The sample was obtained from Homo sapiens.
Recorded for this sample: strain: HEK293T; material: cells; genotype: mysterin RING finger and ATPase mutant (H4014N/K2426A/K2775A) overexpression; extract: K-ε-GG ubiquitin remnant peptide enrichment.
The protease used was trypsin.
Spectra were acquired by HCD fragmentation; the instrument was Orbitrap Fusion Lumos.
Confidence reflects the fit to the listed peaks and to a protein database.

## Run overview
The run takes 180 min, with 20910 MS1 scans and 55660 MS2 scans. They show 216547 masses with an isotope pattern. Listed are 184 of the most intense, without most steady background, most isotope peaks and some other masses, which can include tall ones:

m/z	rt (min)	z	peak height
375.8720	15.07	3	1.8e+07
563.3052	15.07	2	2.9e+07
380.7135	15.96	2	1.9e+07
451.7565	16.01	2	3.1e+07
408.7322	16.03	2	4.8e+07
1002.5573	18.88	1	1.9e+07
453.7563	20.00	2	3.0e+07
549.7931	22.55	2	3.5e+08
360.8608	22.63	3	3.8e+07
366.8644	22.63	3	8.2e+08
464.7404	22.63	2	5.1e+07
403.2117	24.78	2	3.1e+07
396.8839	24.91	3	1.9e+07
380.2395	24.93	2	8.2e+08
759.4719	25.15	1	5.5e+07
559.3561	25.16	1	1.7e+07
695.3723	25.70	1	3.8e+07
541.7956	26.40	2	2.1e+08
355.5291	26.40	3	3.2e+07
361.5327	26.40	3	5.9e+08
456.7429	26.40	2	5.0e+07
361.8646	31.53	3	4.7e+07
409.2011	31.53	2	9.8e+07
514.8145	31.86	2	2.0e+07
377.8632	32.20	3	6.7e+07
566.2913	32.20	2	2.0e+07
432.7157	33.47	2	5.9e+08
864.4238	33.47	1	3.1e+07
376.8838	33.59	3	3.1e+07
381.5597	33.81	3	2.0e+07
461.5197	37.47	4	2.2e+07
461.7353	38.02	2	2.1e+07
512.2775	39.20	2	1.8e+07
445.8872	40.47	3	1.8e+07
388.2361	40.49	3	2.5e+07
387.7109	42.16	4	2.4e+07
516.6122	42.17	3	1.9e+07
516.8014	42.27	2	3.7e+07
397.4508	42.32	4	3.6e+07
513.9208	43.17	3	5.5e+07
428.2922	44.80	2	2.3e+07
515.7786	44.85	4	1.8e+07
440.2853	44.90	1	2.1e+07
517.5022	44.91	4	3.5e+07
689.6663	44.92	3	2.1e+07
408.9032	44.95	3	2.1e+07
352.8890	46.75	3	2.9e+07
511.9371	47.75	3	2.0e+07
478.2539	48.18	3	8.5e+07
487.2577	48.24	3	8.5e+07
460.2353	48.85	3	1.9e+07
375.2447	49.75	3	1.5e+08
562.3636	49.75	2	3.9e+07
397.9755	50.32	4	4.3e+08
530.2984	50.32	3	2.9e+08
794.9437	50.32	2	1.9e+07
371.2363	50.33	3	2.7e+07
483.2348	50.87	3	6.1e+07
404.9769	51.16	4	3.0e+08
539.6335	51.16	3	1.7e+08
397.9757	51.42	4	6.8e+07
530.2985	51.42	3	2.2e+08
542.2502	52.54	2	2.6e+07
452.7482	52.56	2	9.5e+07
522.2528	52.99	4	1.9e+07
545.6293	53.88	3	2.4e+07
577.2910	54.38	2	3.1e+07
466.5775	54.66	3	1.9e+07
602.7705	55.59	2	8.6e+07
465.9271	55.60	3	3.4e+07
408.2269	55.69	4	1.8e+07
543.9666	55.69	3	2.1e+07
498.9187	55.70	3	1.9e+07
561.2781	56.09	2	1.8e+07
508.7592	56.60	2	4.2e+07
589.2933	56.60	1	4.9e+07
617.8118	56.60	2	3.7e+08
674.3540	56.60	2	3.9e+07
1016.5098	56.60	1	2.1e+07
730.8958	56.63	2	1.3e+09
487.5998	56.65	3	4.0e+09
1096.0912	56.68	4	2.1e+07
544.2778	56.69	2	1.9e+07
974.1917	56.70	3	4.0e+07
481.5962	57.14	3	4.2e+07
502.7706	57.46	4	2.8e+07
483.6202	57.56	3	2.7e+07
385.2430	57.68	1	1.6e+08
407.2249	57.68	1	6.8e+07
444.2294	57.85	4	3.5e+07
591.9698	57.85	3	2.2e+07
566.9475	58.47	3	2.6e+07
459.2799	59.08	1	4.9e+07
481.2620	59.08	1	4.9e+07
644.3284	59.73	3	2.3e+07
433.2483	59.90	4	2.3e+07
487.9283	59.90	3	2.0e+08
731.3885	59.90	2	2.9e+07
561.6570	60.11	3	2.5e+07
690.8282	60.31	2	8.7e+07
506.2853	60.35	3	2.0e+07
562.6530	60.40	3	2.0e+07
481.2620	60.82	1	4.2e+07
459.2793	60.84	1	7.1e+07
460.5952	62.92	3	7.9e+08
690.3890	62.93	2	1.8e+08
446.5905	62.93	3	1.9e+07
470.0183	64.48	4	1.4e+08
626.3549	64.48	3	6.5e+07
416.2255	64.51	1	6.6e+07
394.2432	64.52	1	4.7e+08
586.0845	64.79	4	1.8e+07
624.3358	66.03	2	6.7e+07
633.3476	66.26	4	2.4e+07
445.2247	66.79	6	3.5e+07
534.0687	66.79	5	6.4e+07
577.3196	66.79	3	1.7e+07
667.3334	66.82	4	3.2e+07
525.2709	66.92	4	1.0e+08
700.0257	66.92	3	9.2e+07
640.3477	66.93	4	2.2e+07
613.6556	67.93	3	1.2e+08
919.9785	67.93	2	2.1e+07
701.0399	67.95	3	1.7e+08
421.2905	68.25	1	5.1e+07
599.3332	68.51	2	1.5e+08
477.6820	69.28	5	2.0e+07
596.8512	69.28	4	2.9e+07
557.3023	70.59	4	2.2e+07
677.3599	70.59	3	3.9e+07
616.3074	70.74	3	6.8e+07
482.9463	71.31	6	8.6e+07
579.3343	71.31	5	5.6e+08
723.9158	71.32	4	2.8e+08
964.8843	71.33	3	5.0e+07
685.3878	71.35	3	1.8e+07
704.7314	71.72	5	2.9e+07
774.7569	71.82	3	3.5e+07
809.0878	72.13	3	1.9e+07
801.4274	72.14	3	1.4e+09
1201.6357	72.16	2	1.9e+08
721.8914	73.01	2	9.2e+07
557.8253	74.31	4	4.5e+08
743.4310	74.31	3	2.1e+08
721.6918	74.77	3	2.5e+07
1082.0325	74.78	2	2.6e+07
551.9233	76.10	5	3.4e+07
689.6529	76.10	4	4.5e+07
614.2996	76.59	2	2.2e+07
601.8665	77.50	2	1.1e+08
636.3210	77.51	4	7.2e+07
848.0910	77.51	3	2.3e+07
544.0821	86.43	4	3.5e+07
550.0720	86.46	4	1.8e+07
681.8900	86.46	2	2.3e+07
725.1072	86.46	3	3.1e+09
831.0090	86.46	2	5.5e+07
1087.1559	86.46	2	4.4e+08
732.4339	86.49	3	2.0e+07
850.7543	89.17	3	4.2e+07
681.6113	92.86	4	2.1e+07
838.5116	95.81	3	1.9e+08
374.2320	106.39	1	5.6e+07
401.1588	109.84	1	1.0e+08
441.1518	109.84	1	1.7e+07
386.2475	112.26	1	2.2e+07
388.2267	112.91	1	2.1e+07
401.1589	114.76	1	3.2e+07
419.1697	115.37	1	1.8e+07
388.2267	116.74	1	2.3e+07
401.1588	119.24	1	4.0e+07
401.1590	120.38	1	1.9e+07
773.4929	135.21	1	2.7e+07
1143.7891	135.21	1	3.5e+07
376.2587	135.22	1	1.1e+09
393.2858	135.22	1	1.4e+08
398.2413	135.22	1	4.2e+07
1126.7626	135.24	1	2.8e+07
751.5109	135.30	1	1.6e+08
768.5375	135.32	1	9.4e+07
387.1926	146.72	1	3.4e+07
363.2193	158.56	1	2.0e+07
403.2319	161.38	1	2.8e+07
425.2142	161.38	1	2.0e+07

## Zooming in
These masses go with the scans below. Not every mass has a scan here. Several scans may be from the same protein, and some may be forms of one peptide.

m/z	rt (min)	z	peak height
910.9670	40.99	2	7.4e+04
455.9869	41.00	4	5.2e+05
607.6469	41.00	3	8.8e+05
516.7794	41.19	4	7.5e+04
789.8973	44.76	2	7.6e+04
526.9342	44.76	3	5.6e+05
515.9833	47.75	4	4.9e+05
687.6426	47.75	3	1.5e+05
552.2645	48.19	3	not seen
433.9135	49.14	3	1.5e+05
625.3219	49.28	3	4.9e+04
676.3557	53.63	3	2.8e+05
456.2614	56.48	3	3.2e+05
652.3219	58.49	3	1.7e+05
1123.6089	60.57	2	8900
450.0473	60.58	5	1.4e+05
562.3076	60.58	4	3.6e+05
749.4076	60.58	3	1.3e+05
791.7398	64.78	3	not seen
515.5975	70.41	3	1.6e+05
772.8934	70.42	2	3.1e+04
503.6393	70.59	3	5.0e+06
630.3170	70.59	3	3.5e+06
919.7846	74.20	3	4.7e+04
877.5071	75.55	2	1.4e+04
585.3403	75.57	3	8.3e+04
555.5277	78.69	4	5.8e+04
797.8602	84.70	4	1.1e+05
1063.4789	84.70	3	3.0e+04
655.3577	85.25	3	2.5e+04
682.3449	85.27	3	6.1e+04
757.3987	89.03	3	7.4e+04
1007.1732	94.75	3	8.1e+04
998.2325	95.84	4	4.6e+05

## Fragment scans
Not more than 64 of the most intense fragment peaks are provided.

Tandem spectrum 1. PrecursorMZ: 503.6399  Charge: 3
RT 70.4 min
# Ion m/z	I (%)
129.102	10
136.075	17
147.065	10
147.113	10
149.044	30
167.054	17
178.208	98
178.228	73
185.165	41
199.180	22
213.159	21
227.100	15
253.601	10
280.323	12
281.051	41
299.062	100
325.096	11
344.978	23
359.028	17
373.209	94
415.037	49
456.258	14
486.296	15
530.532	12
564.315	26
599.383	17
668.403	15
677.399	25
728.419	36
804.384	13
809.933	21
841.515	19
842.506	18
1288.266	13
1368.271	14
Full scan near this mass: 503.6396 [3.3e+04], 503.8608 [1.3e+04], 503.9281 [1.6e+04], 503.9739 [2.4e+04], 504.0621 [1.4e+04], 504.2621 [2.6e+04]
Identified fragments: 373.209 = y3 | 185.165 = a2 | 728.419 = y6 | 213.159 = b2 | 841.515 = y7 | 599.383 = y5 | 486.296 = y4 | 668.403 = b5 | 456.258 = VNK[GG] internal | 129.102 = y1-18 | 147.113 = y1
Proposed peptide: LVNK[GG]VIELLPEK
Conf.: 0.99
From: Rab3 GTPase-activating protein non-catalytic subunit (RAB3GAP2, Q9H2M9)

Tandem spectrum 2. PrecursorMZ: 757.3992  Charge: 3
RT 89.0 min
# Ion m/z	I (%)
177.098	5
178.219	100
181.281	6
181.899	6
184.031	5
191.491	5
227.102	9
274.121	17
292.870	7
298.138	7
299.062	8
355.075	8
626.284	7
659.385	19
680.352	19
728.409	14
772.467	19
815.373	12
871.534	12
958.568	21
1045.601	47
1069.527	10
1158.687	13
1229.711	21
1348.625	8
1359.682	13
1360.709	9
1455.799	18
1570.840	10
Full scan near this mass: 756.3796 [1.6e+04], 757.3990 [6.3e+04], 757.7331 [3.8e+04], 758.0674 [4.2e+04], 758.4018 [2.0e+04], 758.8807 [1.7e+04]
Identified fragments: 1045.601 = y8 | 958.568 = y7 | 1229.711 = y10 | 772.467 = y5 | 659.385 = y4 | 1455.799 = y12 | 274.121 = b2 | 728.409 = y12^2 | 1158.687 = y9 | 871.534 = y6 | 815.373 = b7 | 227.102 = PE internal | 298.138 = PEA internal
Proposed peptide: LC[Carbamidomethyl]EQGINPEALSSVIK[GG]ELR
Conf.: 0.99
From: Mitotic-spindle organizing protein 1 (MZT1, Q08AG7)

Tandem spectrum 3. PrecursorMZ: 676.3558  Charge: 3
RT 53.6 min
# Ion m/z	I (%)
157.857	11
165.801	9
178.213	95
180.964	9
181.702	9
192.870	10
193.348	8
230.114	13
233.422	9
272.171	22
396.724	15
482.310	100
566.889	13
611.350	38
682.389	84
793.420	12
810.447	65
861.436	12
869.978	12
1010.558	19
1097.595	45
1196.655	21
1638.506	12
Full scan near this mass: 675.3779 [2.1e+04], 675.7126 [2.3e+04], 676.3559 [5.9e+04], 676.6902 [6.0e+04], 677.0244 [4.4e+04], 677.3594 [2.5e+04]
Identified fragments: 482.310 = y4 | 682.389 = y6 | 810.447 = y7 | 1097.595 = y10 | 611.350 = y5 | 272.171 = y2 | 1196.655 = y11 | 1010.558 = y9 | 396.724 = y7-18^2 | 230.114 = TQ internal | 793.420 = y7-17
Proposed peptide: GNTQTSK[GG]VSSLQAEPLPR
Conf.: 0.90
From: Rab3 GTPase-activating protein non-catalytic subunit (RAB3GAP2, Q9H2M9)

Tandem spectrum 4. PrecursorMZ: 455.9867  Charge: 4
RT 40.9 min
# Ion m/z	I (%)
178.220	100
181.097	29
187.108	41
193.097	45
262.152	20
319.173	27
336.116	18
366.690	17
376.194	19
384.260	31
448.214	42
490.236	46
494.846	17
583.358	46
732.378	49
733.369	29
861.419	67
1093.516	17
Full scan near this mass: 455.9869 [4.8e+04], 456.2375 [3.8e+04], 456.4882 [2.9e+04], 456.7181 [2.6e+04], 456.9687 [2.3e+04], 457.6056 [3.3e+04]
Identified fragments: 861.419 = y6 | 732.378 = y5 | 490.236 = y4 | 583.358 = b7 | 384.260 = b4 | 262.152 = y2 | 376.194 = y3 | 336.116 = GYD internal | 366.690 = y5^2
Proposed peptide: KALAAAGYDVEK[GG]NNSR
Conf.: 0.90
From: Histone H1.2 (H1-2, P16403) (or a close relative)

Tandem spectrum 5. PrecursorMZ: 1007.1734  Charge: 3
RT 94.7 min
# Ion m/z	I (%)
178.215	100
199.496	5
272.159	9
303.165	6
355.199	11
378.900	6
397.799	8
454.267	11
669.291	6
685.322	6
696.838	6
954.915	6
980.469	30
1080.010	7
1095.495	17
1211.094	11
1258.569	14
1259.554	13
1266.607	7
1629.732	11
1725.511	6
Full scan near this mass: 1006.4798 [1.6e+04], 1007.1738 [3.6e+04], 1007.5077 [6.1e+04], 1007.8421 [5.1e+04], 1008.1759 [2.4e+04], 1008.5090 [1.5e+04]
Identified fragments: 980.469 = y8 | 1095.495 = y9 | 1258.569 = y10 | 355.199 = b4-18 | 454.267 = b5-18 | 1629.732 = y12 | 272.159 = b3 | 669.291 = y5
Proposed peptide: SALTVQFVQGIFVEK[GG]YDPTIEDSYR
Conf.: 0.90
From: Ras-related protein Rap-1A (RAP1A, P62834) (or a close relative)

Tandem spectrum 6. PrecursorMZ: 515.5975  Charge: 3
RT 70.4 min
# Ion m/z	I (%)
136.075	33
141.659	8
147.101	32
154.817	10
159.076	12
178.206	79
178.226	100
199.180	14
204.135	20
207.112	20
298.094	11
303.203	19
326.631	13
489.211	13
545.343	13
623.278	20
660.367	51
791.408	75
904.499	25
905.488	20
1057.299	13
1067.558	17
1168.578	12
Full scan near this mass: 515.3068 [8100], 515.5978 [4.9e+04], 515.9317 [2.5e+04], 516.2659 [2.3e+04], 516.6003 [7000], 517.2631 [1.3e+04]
Identified fragments: 791.408 = y6 | 660.367 = y5 | 136.075 = imm. Y | 904.499 = y7 | 207.112 = a2 | 204.135 = y2 | 623.278 = b6-18 | 303.203 = y3 | 1067.558 = y8 | 545.343 = y4 | 489.211 = MDK[GG] internal | 159.076 = SA internal
Proposed peptide: FSAATYLMDK[GG]VGK
Conf.: 0.99
From: Rab3 GTPase-activating protein non-catalytic subunit (RAB3GAP2, Q9H2M9)

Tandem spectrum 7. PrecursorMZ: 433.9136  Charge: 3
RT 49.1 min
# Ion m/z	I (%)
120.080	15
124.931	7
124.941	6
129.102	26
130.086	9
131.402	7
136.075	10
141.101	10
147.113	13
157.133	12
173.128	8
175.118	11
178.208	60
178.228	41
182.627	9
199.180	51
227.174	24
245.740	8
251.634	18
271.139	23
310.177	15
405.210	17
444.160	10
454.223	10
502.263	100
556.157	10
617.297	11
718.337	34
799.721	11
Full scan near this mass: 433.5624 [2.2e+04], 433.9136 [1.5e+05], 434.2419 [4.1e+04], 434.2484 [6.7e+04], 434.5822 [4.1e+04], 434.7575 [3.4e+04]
Identified fragments: 502.263 = y4 | 199.180 = a2 | 718.337 = y6 | 227.174 = b2 | 251.634 = y4^2 | 405.210 = y3 | 617.297 = y5 | 175.118 = y1
Proposed peptide: LLLK[GG]TDPTER
Conf.: 0.99
From: MAP kinase-activated protein kinase 3 (MAPKAPK3, Q16644)

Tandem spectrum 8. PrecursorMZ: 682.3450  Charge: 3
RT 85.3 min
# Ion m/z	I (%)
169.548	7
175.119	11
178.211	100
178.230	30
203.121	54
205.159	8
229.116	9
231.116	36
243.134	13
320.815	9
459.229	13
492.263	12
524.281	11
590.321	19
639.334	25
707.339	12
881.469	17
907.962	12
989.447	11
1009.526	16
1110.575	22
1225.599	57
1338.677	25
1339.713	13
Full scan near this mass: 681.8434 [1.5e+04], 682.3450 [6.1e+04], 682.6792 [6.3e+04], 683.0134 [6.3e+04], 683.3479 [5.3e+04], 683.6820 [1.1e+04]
Identified fragments: 1225.599 = y9 | 203.121 = y3^2 | 231.116 = b2 | 639.334 = y5 | 1338.677 = y10 | 1110.575 = y8 | 881.469 = y6 | 1009.526 = y7 | 243.134 = LE internal | 492.263 = y4 | 707.339 = b6 | 907.962 = y14^2 | 175.119 = y1 | 229.116 = ID internal
Proposed peptide: VMLESFIDTQK[GG]FSVMR
Conf.: 0.99
From: DNA replication licensing factor MCM2 (MCM2, P49736)

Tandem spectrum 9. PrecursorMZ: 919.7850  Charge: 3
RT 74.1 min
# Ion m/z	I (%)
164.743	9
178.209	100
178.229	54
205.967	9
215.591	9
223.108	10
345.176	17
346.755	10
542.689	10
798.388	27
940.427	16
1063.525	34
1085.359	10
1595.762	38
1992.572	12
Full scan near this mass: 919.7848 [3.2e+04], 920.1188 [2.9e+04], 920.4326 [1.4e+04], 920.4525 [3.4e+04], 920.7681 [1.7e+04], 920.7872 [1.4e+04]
Identified fragments: 1595.762 = y12 | 798.388 = y12^2 | 345.176 = b4 | 940.427 = y6
Proposed peptide: TSGVVTSC[Carbamidomethyl]TGVLPQLSMVK[GG]YNC[Carbamidomethyl]NK
Conf.: 0.55
Not ruled out: TSGVVTSC[Carbamidomethyl]TGVLPQLSMVKYNC[Carbamidomethyl]NK[GG] (0.05)
Too few site-determining ions to place the modification firmly.
From: DNA replication licensing factor MCM2 (MCM2, P49736), if the peptide is right

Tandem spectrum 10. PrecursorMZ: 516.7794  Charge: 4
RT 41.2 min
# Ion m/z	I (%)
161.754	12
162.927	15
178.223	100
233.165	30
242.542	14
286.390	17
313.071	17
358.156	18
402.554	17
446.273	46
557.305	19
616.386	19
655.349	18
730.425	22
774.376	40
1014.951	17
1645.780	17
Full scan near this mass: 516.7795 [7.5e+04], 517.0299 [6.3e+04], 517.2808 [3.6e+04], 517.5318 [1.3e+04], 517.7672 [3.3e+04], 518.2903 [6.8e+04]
Identified fragments: 446.273 = y4 | 730.425 = y7 | 616.386 = y6 | 655.349 = y13-17^2
Proposed peptide: TK[GG]ASVHTLSGHTNAVATVR
Conf.: 0.60
From: Pleiotropic regulator 1 (PLRG1, O43660), if the peptide is right

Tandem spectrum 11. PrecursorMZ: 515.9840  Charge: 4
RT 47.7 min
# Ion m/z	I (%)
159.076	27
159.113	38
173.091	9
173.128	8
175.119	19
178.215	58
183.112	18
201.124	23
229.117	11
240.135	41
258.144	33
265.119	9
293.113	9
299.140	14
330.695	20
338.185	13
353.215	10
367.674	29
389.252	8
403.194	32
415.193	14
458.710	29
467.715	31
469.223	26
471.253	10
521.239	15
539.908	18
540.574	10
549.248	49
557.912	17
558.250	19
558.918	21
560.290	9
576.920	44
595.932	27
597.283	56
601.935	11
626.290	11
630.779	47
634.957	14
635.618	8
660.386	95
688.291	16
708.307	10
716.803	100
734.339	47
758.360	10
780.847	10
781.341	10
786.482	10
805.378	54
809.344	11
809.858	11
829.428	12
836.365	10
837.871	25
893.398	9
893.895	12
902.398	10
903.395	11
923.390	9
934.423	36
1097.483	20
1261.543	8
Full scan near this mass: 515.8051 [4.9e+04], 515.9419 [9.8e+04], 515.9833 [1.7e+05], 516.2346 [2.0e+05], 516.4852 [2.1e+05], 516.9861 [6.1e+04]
Identified fragments: 716.803 = y11^2 | 597.283 = y4 | 805.378 = y6 | 549.248 = y8^2 | 734.339 = y5 | 630.779 = y9^2 | 240.135 = b3-18 | 934.423 = y7 | 258.144 = b3 | 403.194 = y6^2 | 467.715 = y7^2 | 367.674 = y5^2 | 458.710 = y7-18^2 | 159.076 = b2 | 469.223 = y3 | 837.871 = y12^2 | 201.124 = VE-28 internal | 558.918 = y12^3 | 1097.483 = y8 | 175.119 = y1 | 688.291 = y10^2 | 299.140 = y4^2 | 634.957 = y14^3 | 415.193 = K[GG]GD internal | 338.185 = y2 | 893.895 = y13-18^2 isotope | 229.117 = VE internal | 601.935 = y13^3 | 902.398 = y13^2 | 293.113 = YE internal | 265.119 = YE-28 internal | 893.398 = y13-18^2
Proposed peptide: ASVEK[GG]GDYYEAHQMYR
Conf.: 0.99
From: Golgi to ER traffic protein 4 homolog (GET4, Q7L5D6)

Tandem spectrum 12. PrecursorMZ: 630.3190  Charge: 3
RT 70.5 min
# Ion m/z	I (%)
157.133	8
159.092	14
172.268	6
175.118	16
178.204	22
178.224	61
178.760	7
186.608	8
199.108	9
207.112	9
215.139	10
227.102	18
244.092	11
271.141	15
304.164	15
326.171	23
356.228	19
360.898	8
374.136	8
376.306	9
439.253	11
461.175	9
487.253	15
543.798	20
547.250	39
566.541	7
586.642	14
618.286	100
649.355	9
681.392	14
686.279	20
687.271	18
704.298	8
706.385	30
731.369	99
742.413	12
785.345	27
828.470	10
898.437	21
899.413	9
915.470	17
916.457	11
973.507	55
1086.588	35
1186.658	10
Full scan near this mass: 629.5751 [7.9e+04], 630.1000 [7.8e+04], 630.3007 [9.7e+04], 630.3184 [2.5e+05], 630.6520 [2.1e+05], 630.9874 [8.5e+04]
Identified fragments: 618.286 = y5 | 731.369 = y6 | 973.507 = y7 | 547.250 = y4 | 1086.588 = y8 | 706.385 = y11^2 | 785.345 = b7-18 | 326.171 = PEV internal | 898.437 = b8-18 | 543.798 = y8^2 | 686.279 = b6-18 | 356.228 = LK[GG] internal | 227.102 = PE internal | 687.271 = b6-17 | 175.118 = y1 | 487.253 = y7^2 | 304.164 = y2 | 681.392 = PEVLK[GG] internal | 439.253 = PEVL internal | 916.457 = b8 | 244.092 = b2 | 461.175 = b4-17 | 899.413 = b8-17 | 199.108 = PE-28 internal | 704.298 = b6 | 374.136 = b3-17
Proposed peptide: QDFSPEVLK[GG]LANEER
Conf.: 0.99
From: Rab3 GTPase-activating protein non-catalytic subunit (RAB3GAP2, Q9H2M9)

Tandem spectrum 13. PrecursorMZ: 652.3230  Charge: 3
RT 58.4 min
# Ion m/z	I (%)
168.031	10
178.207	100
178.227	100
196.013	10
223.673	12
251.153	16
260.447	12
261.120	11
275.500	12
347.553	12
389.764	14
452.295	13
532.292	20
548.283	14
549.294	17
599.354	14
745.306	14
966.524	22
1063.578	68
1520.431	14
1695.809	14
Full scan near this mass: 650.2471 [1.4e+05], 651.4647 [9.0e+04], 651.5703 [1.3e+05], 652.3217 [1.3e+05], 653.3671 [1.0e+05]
Identified fragments: 1063.578 = y8 | 966.524 = y7 | 532.292 = y8^2 | 745.306 = b8
Proposed peptide: VGSGDTNNFPYLEK[GG]TAK
Conf.: 0.45
Not ruled out: VGSGDTNNFPYLEKTAK[GG] (0.15)
Too few site-determining ions to place the modification firmly.
From: N-acetylneuraminate-9-phosphate synthase (NANS, Q9NR45), if the peptide is right

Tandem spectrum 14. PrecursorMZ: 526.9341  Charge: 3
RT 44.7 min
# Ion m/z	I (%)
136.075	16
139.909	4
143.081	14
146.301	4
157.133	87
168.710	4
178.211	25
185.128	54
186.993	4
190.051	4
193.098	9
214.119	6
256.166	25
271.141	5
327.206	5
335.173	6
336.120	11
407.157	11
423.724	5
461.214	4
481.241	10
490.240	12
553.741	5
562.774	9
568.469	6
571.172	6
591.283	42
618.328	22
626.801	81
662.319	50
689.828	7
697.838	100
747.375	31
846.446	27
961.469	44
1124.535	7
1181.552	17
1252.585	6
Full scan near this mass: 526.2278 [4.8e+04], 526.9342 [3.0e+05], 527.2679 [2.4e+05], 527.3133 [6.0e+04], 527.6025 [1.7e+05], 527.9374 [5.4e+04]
Identified fragments: 697.838 = y13^2 | 157.133 = a2 | 626.801 = y11^2 | 185.128 = b2 | 662.319 = y12^2 | 961.469 = b10 | 591.283 = y10^2 | 747.375 = y6 | 846.446 = y7 | 256.166 = b3 | 618.328 = b7 | 1181.552 = y10 | 136.075 = imm. Y | 143.081 = AA internal | 490.240 = y4 | 336.120 = GYD internal | 407.157 = AGYD internal | 481.241 = y8^2 | 562.774 = y9^2 | 1124.535 = y9 | 1252.585 = y11 | 214.119 = AAA internal | 423.724 = y7^2 | 327.206 = b4 | 271.141 = AAAG internal
Proposed peptide: ALAAAGYDVEKNNSR
Conf.: 0.99
From: Histone H1.2 (H1-2, P16403) (or a close relative)

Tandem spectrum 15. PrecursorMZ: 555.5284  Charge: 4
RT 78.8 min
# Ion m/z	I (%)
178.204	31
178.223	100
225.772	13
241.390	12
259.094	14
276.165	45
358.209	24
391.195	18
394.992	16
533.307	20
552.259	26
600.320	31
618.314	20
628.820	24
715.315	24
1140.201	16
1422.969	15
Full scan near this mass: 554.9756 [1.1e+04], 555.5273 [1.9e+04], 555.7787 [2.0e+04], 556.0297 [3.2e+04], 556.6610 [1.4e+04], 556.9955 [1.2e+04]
Identified fragments: 276.165 = y2 | 600.320 = y9^2 | 552.259 = b4 | 715.315 = b5 | 618.314 = y5 | 391.195 = y3
Proposed peptide: HLWDYTFGPEK[GG]LNIDTR
Conf.: 0.90
From: Actin-related protein 2 (ACTR2, P61160)

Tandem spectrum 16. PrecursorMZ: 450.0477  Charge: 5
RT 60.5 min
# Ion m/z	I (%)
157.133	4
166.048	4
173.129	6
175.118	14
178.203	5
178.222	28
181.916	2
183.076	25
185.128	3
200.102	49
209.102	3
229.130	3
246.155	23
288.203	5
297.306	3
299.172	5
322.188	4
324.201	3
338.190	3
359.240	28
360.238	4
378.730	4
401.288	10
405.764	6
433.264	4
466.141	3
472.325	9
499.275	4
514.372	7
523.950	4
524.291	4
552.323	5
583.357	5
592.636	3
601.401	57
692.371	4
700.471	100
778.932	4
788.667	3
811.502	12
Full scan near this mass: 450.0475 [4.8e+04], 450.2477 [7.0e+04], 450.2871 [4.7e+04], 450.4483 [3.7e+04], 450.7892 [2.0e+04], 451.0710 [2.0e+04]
Identified fragments: 359.240 = y3 | 246.155 = y2 | 175.118 = y1 | 472.325 = y4 | 583.357 = y5-18 | 322.188 = b3 | 378.730 = b7^2 | 157.133 = a2 | 229.130 = y2-17 | 185.128 = b2
Proposed peptide: LAHALLHTQTK[GG]EGMELLAR
Conf.: 0.90
From: Rab3 GTPase-activating protein non-catalytic subunit (RAB3GAP2, Q9H2M9)

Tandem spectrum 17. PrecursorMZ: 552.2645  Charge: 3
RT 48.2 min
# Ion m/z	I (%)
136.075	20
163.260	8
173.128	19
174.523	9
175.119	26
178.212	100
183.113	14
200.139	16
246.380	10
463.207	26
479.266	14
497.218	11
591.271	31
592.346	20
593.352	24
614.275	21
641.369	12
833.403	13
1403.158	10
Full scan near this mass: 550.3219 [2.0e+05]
Identified fragments: 591.271 = y4 | 463.207 = y3 | 175.119 = y1 | 614.275 = y8^2 | 200.139 = a2 | 833.403 = y5 | 497.218 = y6^2
Proposed peptide: QVSISFC[Carbamidomethyl]K[GG]QC[Carbamidomethyl]QR
Conf.: 0.99
From: 60S ribosomal export protein NMD3 (NMD3, Q96D46)

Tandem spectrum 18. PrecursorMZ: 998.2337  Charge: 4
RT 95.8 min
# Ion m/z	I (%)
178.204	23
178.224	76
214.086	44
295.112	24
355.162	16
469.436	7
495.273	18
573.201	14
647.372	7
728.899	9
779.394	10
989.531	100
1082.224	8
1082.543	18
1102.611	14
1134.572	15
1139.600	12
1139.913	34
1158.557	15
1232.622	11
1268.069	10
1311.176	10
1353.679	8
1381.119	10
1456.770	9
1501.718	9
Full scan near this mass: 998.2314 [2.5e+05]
Identified fragments: 989.531 = b9 | 495.273 = y7^2
Proposed peptide: LYQVISTPSDIFMVM[Oxidation]EYVSGGELFDYIC[Carbamidomethyl]K[GG]NGRK
Conf.: 0.25
Not ruled out: LYQVISTPSDIFM[Oxidation]VMEYVSGGELFDYIC[Carbamidomethyl]K[GG]NGRK (0.25); LYQVISTPSDIFM[Oxidation]VMEYVSGGELFDYIC[Carbamidomethyl]KNGRK[GG] (0.05)
Too few site-determining ions to place the modification firmly.
From: Isoform 2 of 5'-AMP-activated protein kinase catalytic subunit alpha-1 (PRKAA1, Q13131-2), if the peptide is right

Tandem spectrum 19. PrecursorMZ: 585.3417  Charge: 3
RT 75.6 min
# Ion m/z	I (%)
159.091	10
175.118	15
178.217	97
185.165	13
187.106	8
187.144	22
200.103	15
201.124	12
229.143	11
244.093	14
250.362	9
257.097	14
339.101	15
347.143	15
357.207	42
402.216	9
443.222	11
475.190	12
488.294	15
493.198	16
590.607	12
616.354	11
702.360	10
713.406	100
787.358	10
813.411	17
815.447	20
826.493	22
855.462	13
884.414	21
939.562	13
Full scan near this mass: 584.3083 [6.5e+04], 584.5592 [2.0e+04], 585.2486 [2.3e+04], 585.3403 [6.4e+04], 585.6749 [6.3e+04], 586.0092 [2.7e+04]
Identified fragments: 713.406 = y5 | 357.207 = y5^2 | 826.493 = y6 | 815.447 = b7 | 488.294 = y3 | 175.118 = y1 | 200.103 = b2 | 939.562 = y7 | 616.354 = y4 | 443.222 = b4-17 | 702.360 = b6
Proposed peptide: AQFLQNLLLPQAK[GG]R
Conf.: 0.99
From: HAUS augmin-like complex subunit 5 (HAUS5, O94927)

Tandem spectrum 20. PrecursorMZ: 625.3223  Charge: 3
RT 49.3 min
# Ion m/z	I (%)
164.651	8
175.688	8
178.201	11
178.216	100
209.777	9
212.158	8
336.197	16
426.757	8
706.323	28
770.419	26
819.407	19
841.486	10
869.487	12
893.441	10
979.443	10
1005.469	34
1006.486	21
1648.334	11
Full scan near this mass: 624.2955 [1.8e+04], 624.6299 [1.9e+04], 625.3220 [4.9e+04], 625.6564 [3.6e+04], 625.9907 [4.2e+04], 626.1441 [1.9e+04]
Identified fragments: 1005.469 = y9 | 706.323 = y6 | 770.419 = b6 | 819.407 = y7 | 869.487 = b7 | 841.486 = a7
Proposed peptide: KDNK[GG]VAVGELTDEDVK
Conf.: 0.50
Not ruled out: K[GG]DNKVAVGELTDEDVK (0.40)
Too few site-determining ions to place the modification firmly.
From: DNA replication licensing factor MCM2 (MCM2, P49736)

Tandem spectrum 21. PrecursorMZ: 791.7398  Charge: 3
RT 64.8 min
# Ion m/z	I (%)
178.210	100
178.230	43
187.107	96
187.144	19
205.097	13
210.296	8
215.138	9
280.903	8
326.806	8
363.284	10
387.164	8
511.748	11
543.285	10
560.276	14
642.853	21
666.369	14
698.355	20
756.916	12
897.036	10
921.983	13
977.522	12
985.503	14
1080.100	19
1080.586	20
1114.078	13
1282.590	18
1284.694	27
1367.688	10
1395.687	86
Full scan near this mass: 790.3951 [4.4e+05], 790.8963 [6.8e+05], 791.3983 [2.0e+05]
Identified fragments: 1284.694 = y10 | 642.853 = y10^2 | 985.503 = y16^2 | 205.097 = b2 | 756.916 = y12^2 | 387.164 = b4-17
Proposed peptide: FGAQQDTIEVPEK[GG]DLVDKAR
Conf.: 0.35
Not ruled out: FGAQQDTIEVPEKDLVDK[GG]AR (0.25)
Too few site-determining ions to place the modification firmly.
From: DNA replication licensing factor MCM2 (MCM2, P49736), if the peptide is right

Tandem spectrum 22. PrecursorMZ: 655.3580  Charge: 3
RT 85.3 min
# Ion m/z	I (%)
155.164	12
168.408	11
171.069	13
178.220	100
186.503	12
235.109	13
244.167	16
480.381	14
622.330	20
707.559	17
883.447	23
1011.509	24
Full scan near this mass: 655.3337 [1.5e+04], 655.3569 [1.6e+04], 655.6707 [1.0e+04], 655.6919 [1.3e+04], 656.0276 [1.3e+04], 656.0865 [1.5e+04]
Identified fragments: 1011.509 = y10 | 883.447 = y8 | 622.330 = y5
Proposed peptide: LELK[GG]ELIGAGGFGQVYR
Conf.: 0.60
From: Mitogen-activated protein kinase kinase kinase 21 (MAP3K21, Q5TCX8), if the peptide is right

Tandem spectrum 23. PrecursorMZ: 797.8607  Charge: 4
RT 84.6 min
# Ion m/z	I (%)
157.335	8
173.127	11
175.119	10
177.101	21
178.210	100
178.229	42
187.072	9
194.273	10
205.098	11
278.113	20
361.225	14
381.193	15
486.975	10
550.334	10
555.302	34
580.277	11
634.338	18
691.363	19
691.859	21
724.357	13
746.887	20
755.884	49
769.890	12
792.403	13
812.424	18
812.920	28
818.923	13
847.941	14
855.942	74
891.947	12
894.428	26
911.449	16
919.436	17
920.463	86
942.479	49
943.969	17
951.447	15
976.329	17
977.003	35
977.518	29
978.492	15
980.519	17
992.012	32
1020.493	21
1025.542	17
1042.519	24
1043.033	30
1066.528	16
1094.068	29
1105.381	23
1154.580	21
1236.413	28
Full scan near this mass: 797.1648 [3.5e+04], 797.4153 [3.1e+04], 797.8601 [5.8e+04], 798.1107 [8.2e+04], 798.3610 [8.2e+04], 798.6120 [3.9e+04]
Identified fragments: 920.463 = y15^2 | 855.942 = y14^2 | 755.884 = y12^2 | 977.003 = y16^2 | 555.302 = y5 | 812.920 = y13^2 isotope | 1236.413 = b11 | 1042.519 = y17^2 | 1105.381 = b10 | 1154.580 = y9 | 691.859 = y11^2 isotope | 746.887 = y12-18^2 | 691.363 = y11^2 | 812.424 = y13^2 | 634.338 = y10^2 | 976.329 = b9 | 1025.542 = y8 | 911.449 = y15-18^2 | 361.225 = y3 | 175.119 = y1 | 187.072 = GE internal
Proposed peptide: ATEDGEEDEEMIESIENLEDLK[GG]GHSVR
Conf.: 0.99
From: DNA replication licensing factor MCM2 (MCM2, P49736)

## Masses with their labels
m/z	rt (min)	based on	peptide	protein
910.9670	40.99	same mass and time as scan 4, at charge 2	KALAAAGYDVEK[GG]NNSR	H1-2 (or a close relative)
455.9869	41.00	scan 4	KALAAAGYDVEK[GG]NNSR	H1-2 (or a close relative)
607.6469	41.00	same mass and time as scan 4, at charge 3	KALAAAGYDVEK[GG]NNSR	H1-2 (or a close relative)
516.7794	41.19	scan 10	TK[GG]ASVHTLSGHTNAVATVR (uncertain)	PLRG1, if the peptide is right
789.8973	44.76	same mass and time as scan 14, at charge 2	ALAAAGYDVEKNNSR	H1-2 (or a close relative)
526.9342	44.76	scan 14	ALAAAGYDVEKNNSR	H1-2 (or a close relative)
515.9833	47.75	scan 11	ASVEK[GG]GDYYEAHQMYR	GET4
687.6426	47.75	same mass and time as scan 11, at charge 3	ASVEK[GG]GDYYEAHQMYR	GET4
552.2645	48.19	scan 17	QVSISFC[Carbamidomethyl]K[GG]QC[Carbamidomethyl]QR	NMD3
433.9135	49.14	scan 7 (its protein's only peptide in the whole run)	LLLK[GG]TDPTER	MAPKAPK3 (rests on one peptide)
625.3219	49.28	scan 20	KDNK[GG]VAVGELTDEDVK (site uncertain)	MCM2
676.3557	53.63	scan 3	GNTQTSK[GG]VSSLQAEPLPR	RAB3GAP2
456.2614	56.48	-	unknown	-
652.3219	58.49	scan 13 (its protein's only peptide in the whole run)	VGSGDTNNFPYLEK[GG]TAK (only a guess)	NANS, if the peptide is right (rests on one peptide)
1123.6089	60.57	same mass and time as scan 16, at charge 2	LAHALLHTQTK[GG]EGMELLAR	RAB3GAP2
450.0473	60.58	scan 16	LAHALLHTQTK[GG]EGMELLAR	RAB3GAP2
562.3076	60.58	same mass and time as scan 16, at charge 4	LAHALLHTQTK[GG]EGMELLAR	RAB3GAP2
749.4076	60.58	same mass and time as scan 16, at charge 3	LAHALLHTQTK[GG]EGMELLAR	RAB3GAP2
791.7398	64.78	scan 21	FGAQQDTIEVPEK[GG]DLVDKAR (only a guess)	MCM2, if the peptide is right
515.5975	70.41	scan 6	FSAATYLMDK[GG]VGK	RAB3GAP2
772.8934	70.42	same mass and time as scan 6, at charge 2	FSAATYLMDK[GG]VGK	RAB3GAP2
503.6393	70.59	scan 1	LVNK[GG]VIELLPEK	RAB3GAP2
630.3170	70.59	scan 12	QDFSPEVLK[GG]LANEER	RAB3GAP2
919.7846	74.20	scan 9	TSGVVTSC[Carbamidomethyl]TGVLPQLSMVK[GG]YNC[Carbamidomethyl]NK (uncertain)	MCM2, if the peptide is right
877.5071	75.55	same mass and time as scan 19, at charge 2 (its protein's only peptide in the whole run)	AQFLQNLLLPQAK[GG]R	HAUS5 (rests on one peptide)
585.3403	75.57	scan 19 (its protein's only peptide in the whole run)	AQFLQNLLLPQAK[GG]R	HAUS5 (rests on one peptide)
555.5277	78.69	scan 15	HLWDYTFGPEK[GG]LNIDTR	ACTR2
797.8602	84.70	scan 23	ATEDGEEDEEMIESIENLEDLK[GG]GHSVR	MCM2
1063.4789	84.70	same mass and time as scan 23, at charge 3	ATEDGEEDEEMIESIENLEDLK[GG]GHSVR	MCM2
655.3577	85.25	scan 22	LELK[GG]ELIGAGGFGQVYR (uncertain)	MAP3K21, if the peptide is right
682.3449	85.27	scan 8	VMLESFIDTQK[GG]FSVMR	MCM2
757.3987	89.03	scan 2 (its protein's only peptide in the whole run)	LC[Carbamidomethyl]EQGINPEALSSVIK[GG]ELR	MZT1 (rests on one peptide)
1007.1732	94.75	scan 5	SALTVQFVQGIFVEK[GG]YDPTIEDSYR	RAP1A (or a close relative)
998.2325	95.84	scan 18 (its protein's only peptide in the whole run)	LYQVISTPSDIFMVM[Oxidation]EYVSGGELFDYIC[Carbamidomethyl]K[GG]NGRK (only a guess)	PRKAA1, if the peptide is right (rests on one peptide)

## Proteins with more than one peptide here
- Scans 1, 3, 6, 12 and 16: 5 peptides of Rab3 GTPase-activating protein non-catalytic subunit (RAB3GAP2, Q9H2M9). These scans cover residues 907-924, 949-963, 1066-1078, 1312-1330 and 1360-1371 of its 1393 residues.
- Scans 4 and 14: 2 peptides of Histone H1.2 (H1-2, P16403). These scans cover residues 64-79 of its 213 residues. Each could also come from a close relative.
- Scans 8, 20 and 23: 3 peptides of DNA replication licensing factor MCM2 (MCM2, P49736). These scans cover residues 157-183, 447-462 and 797-812 of its 904 residues. Scans 9 and 21 may belong here too.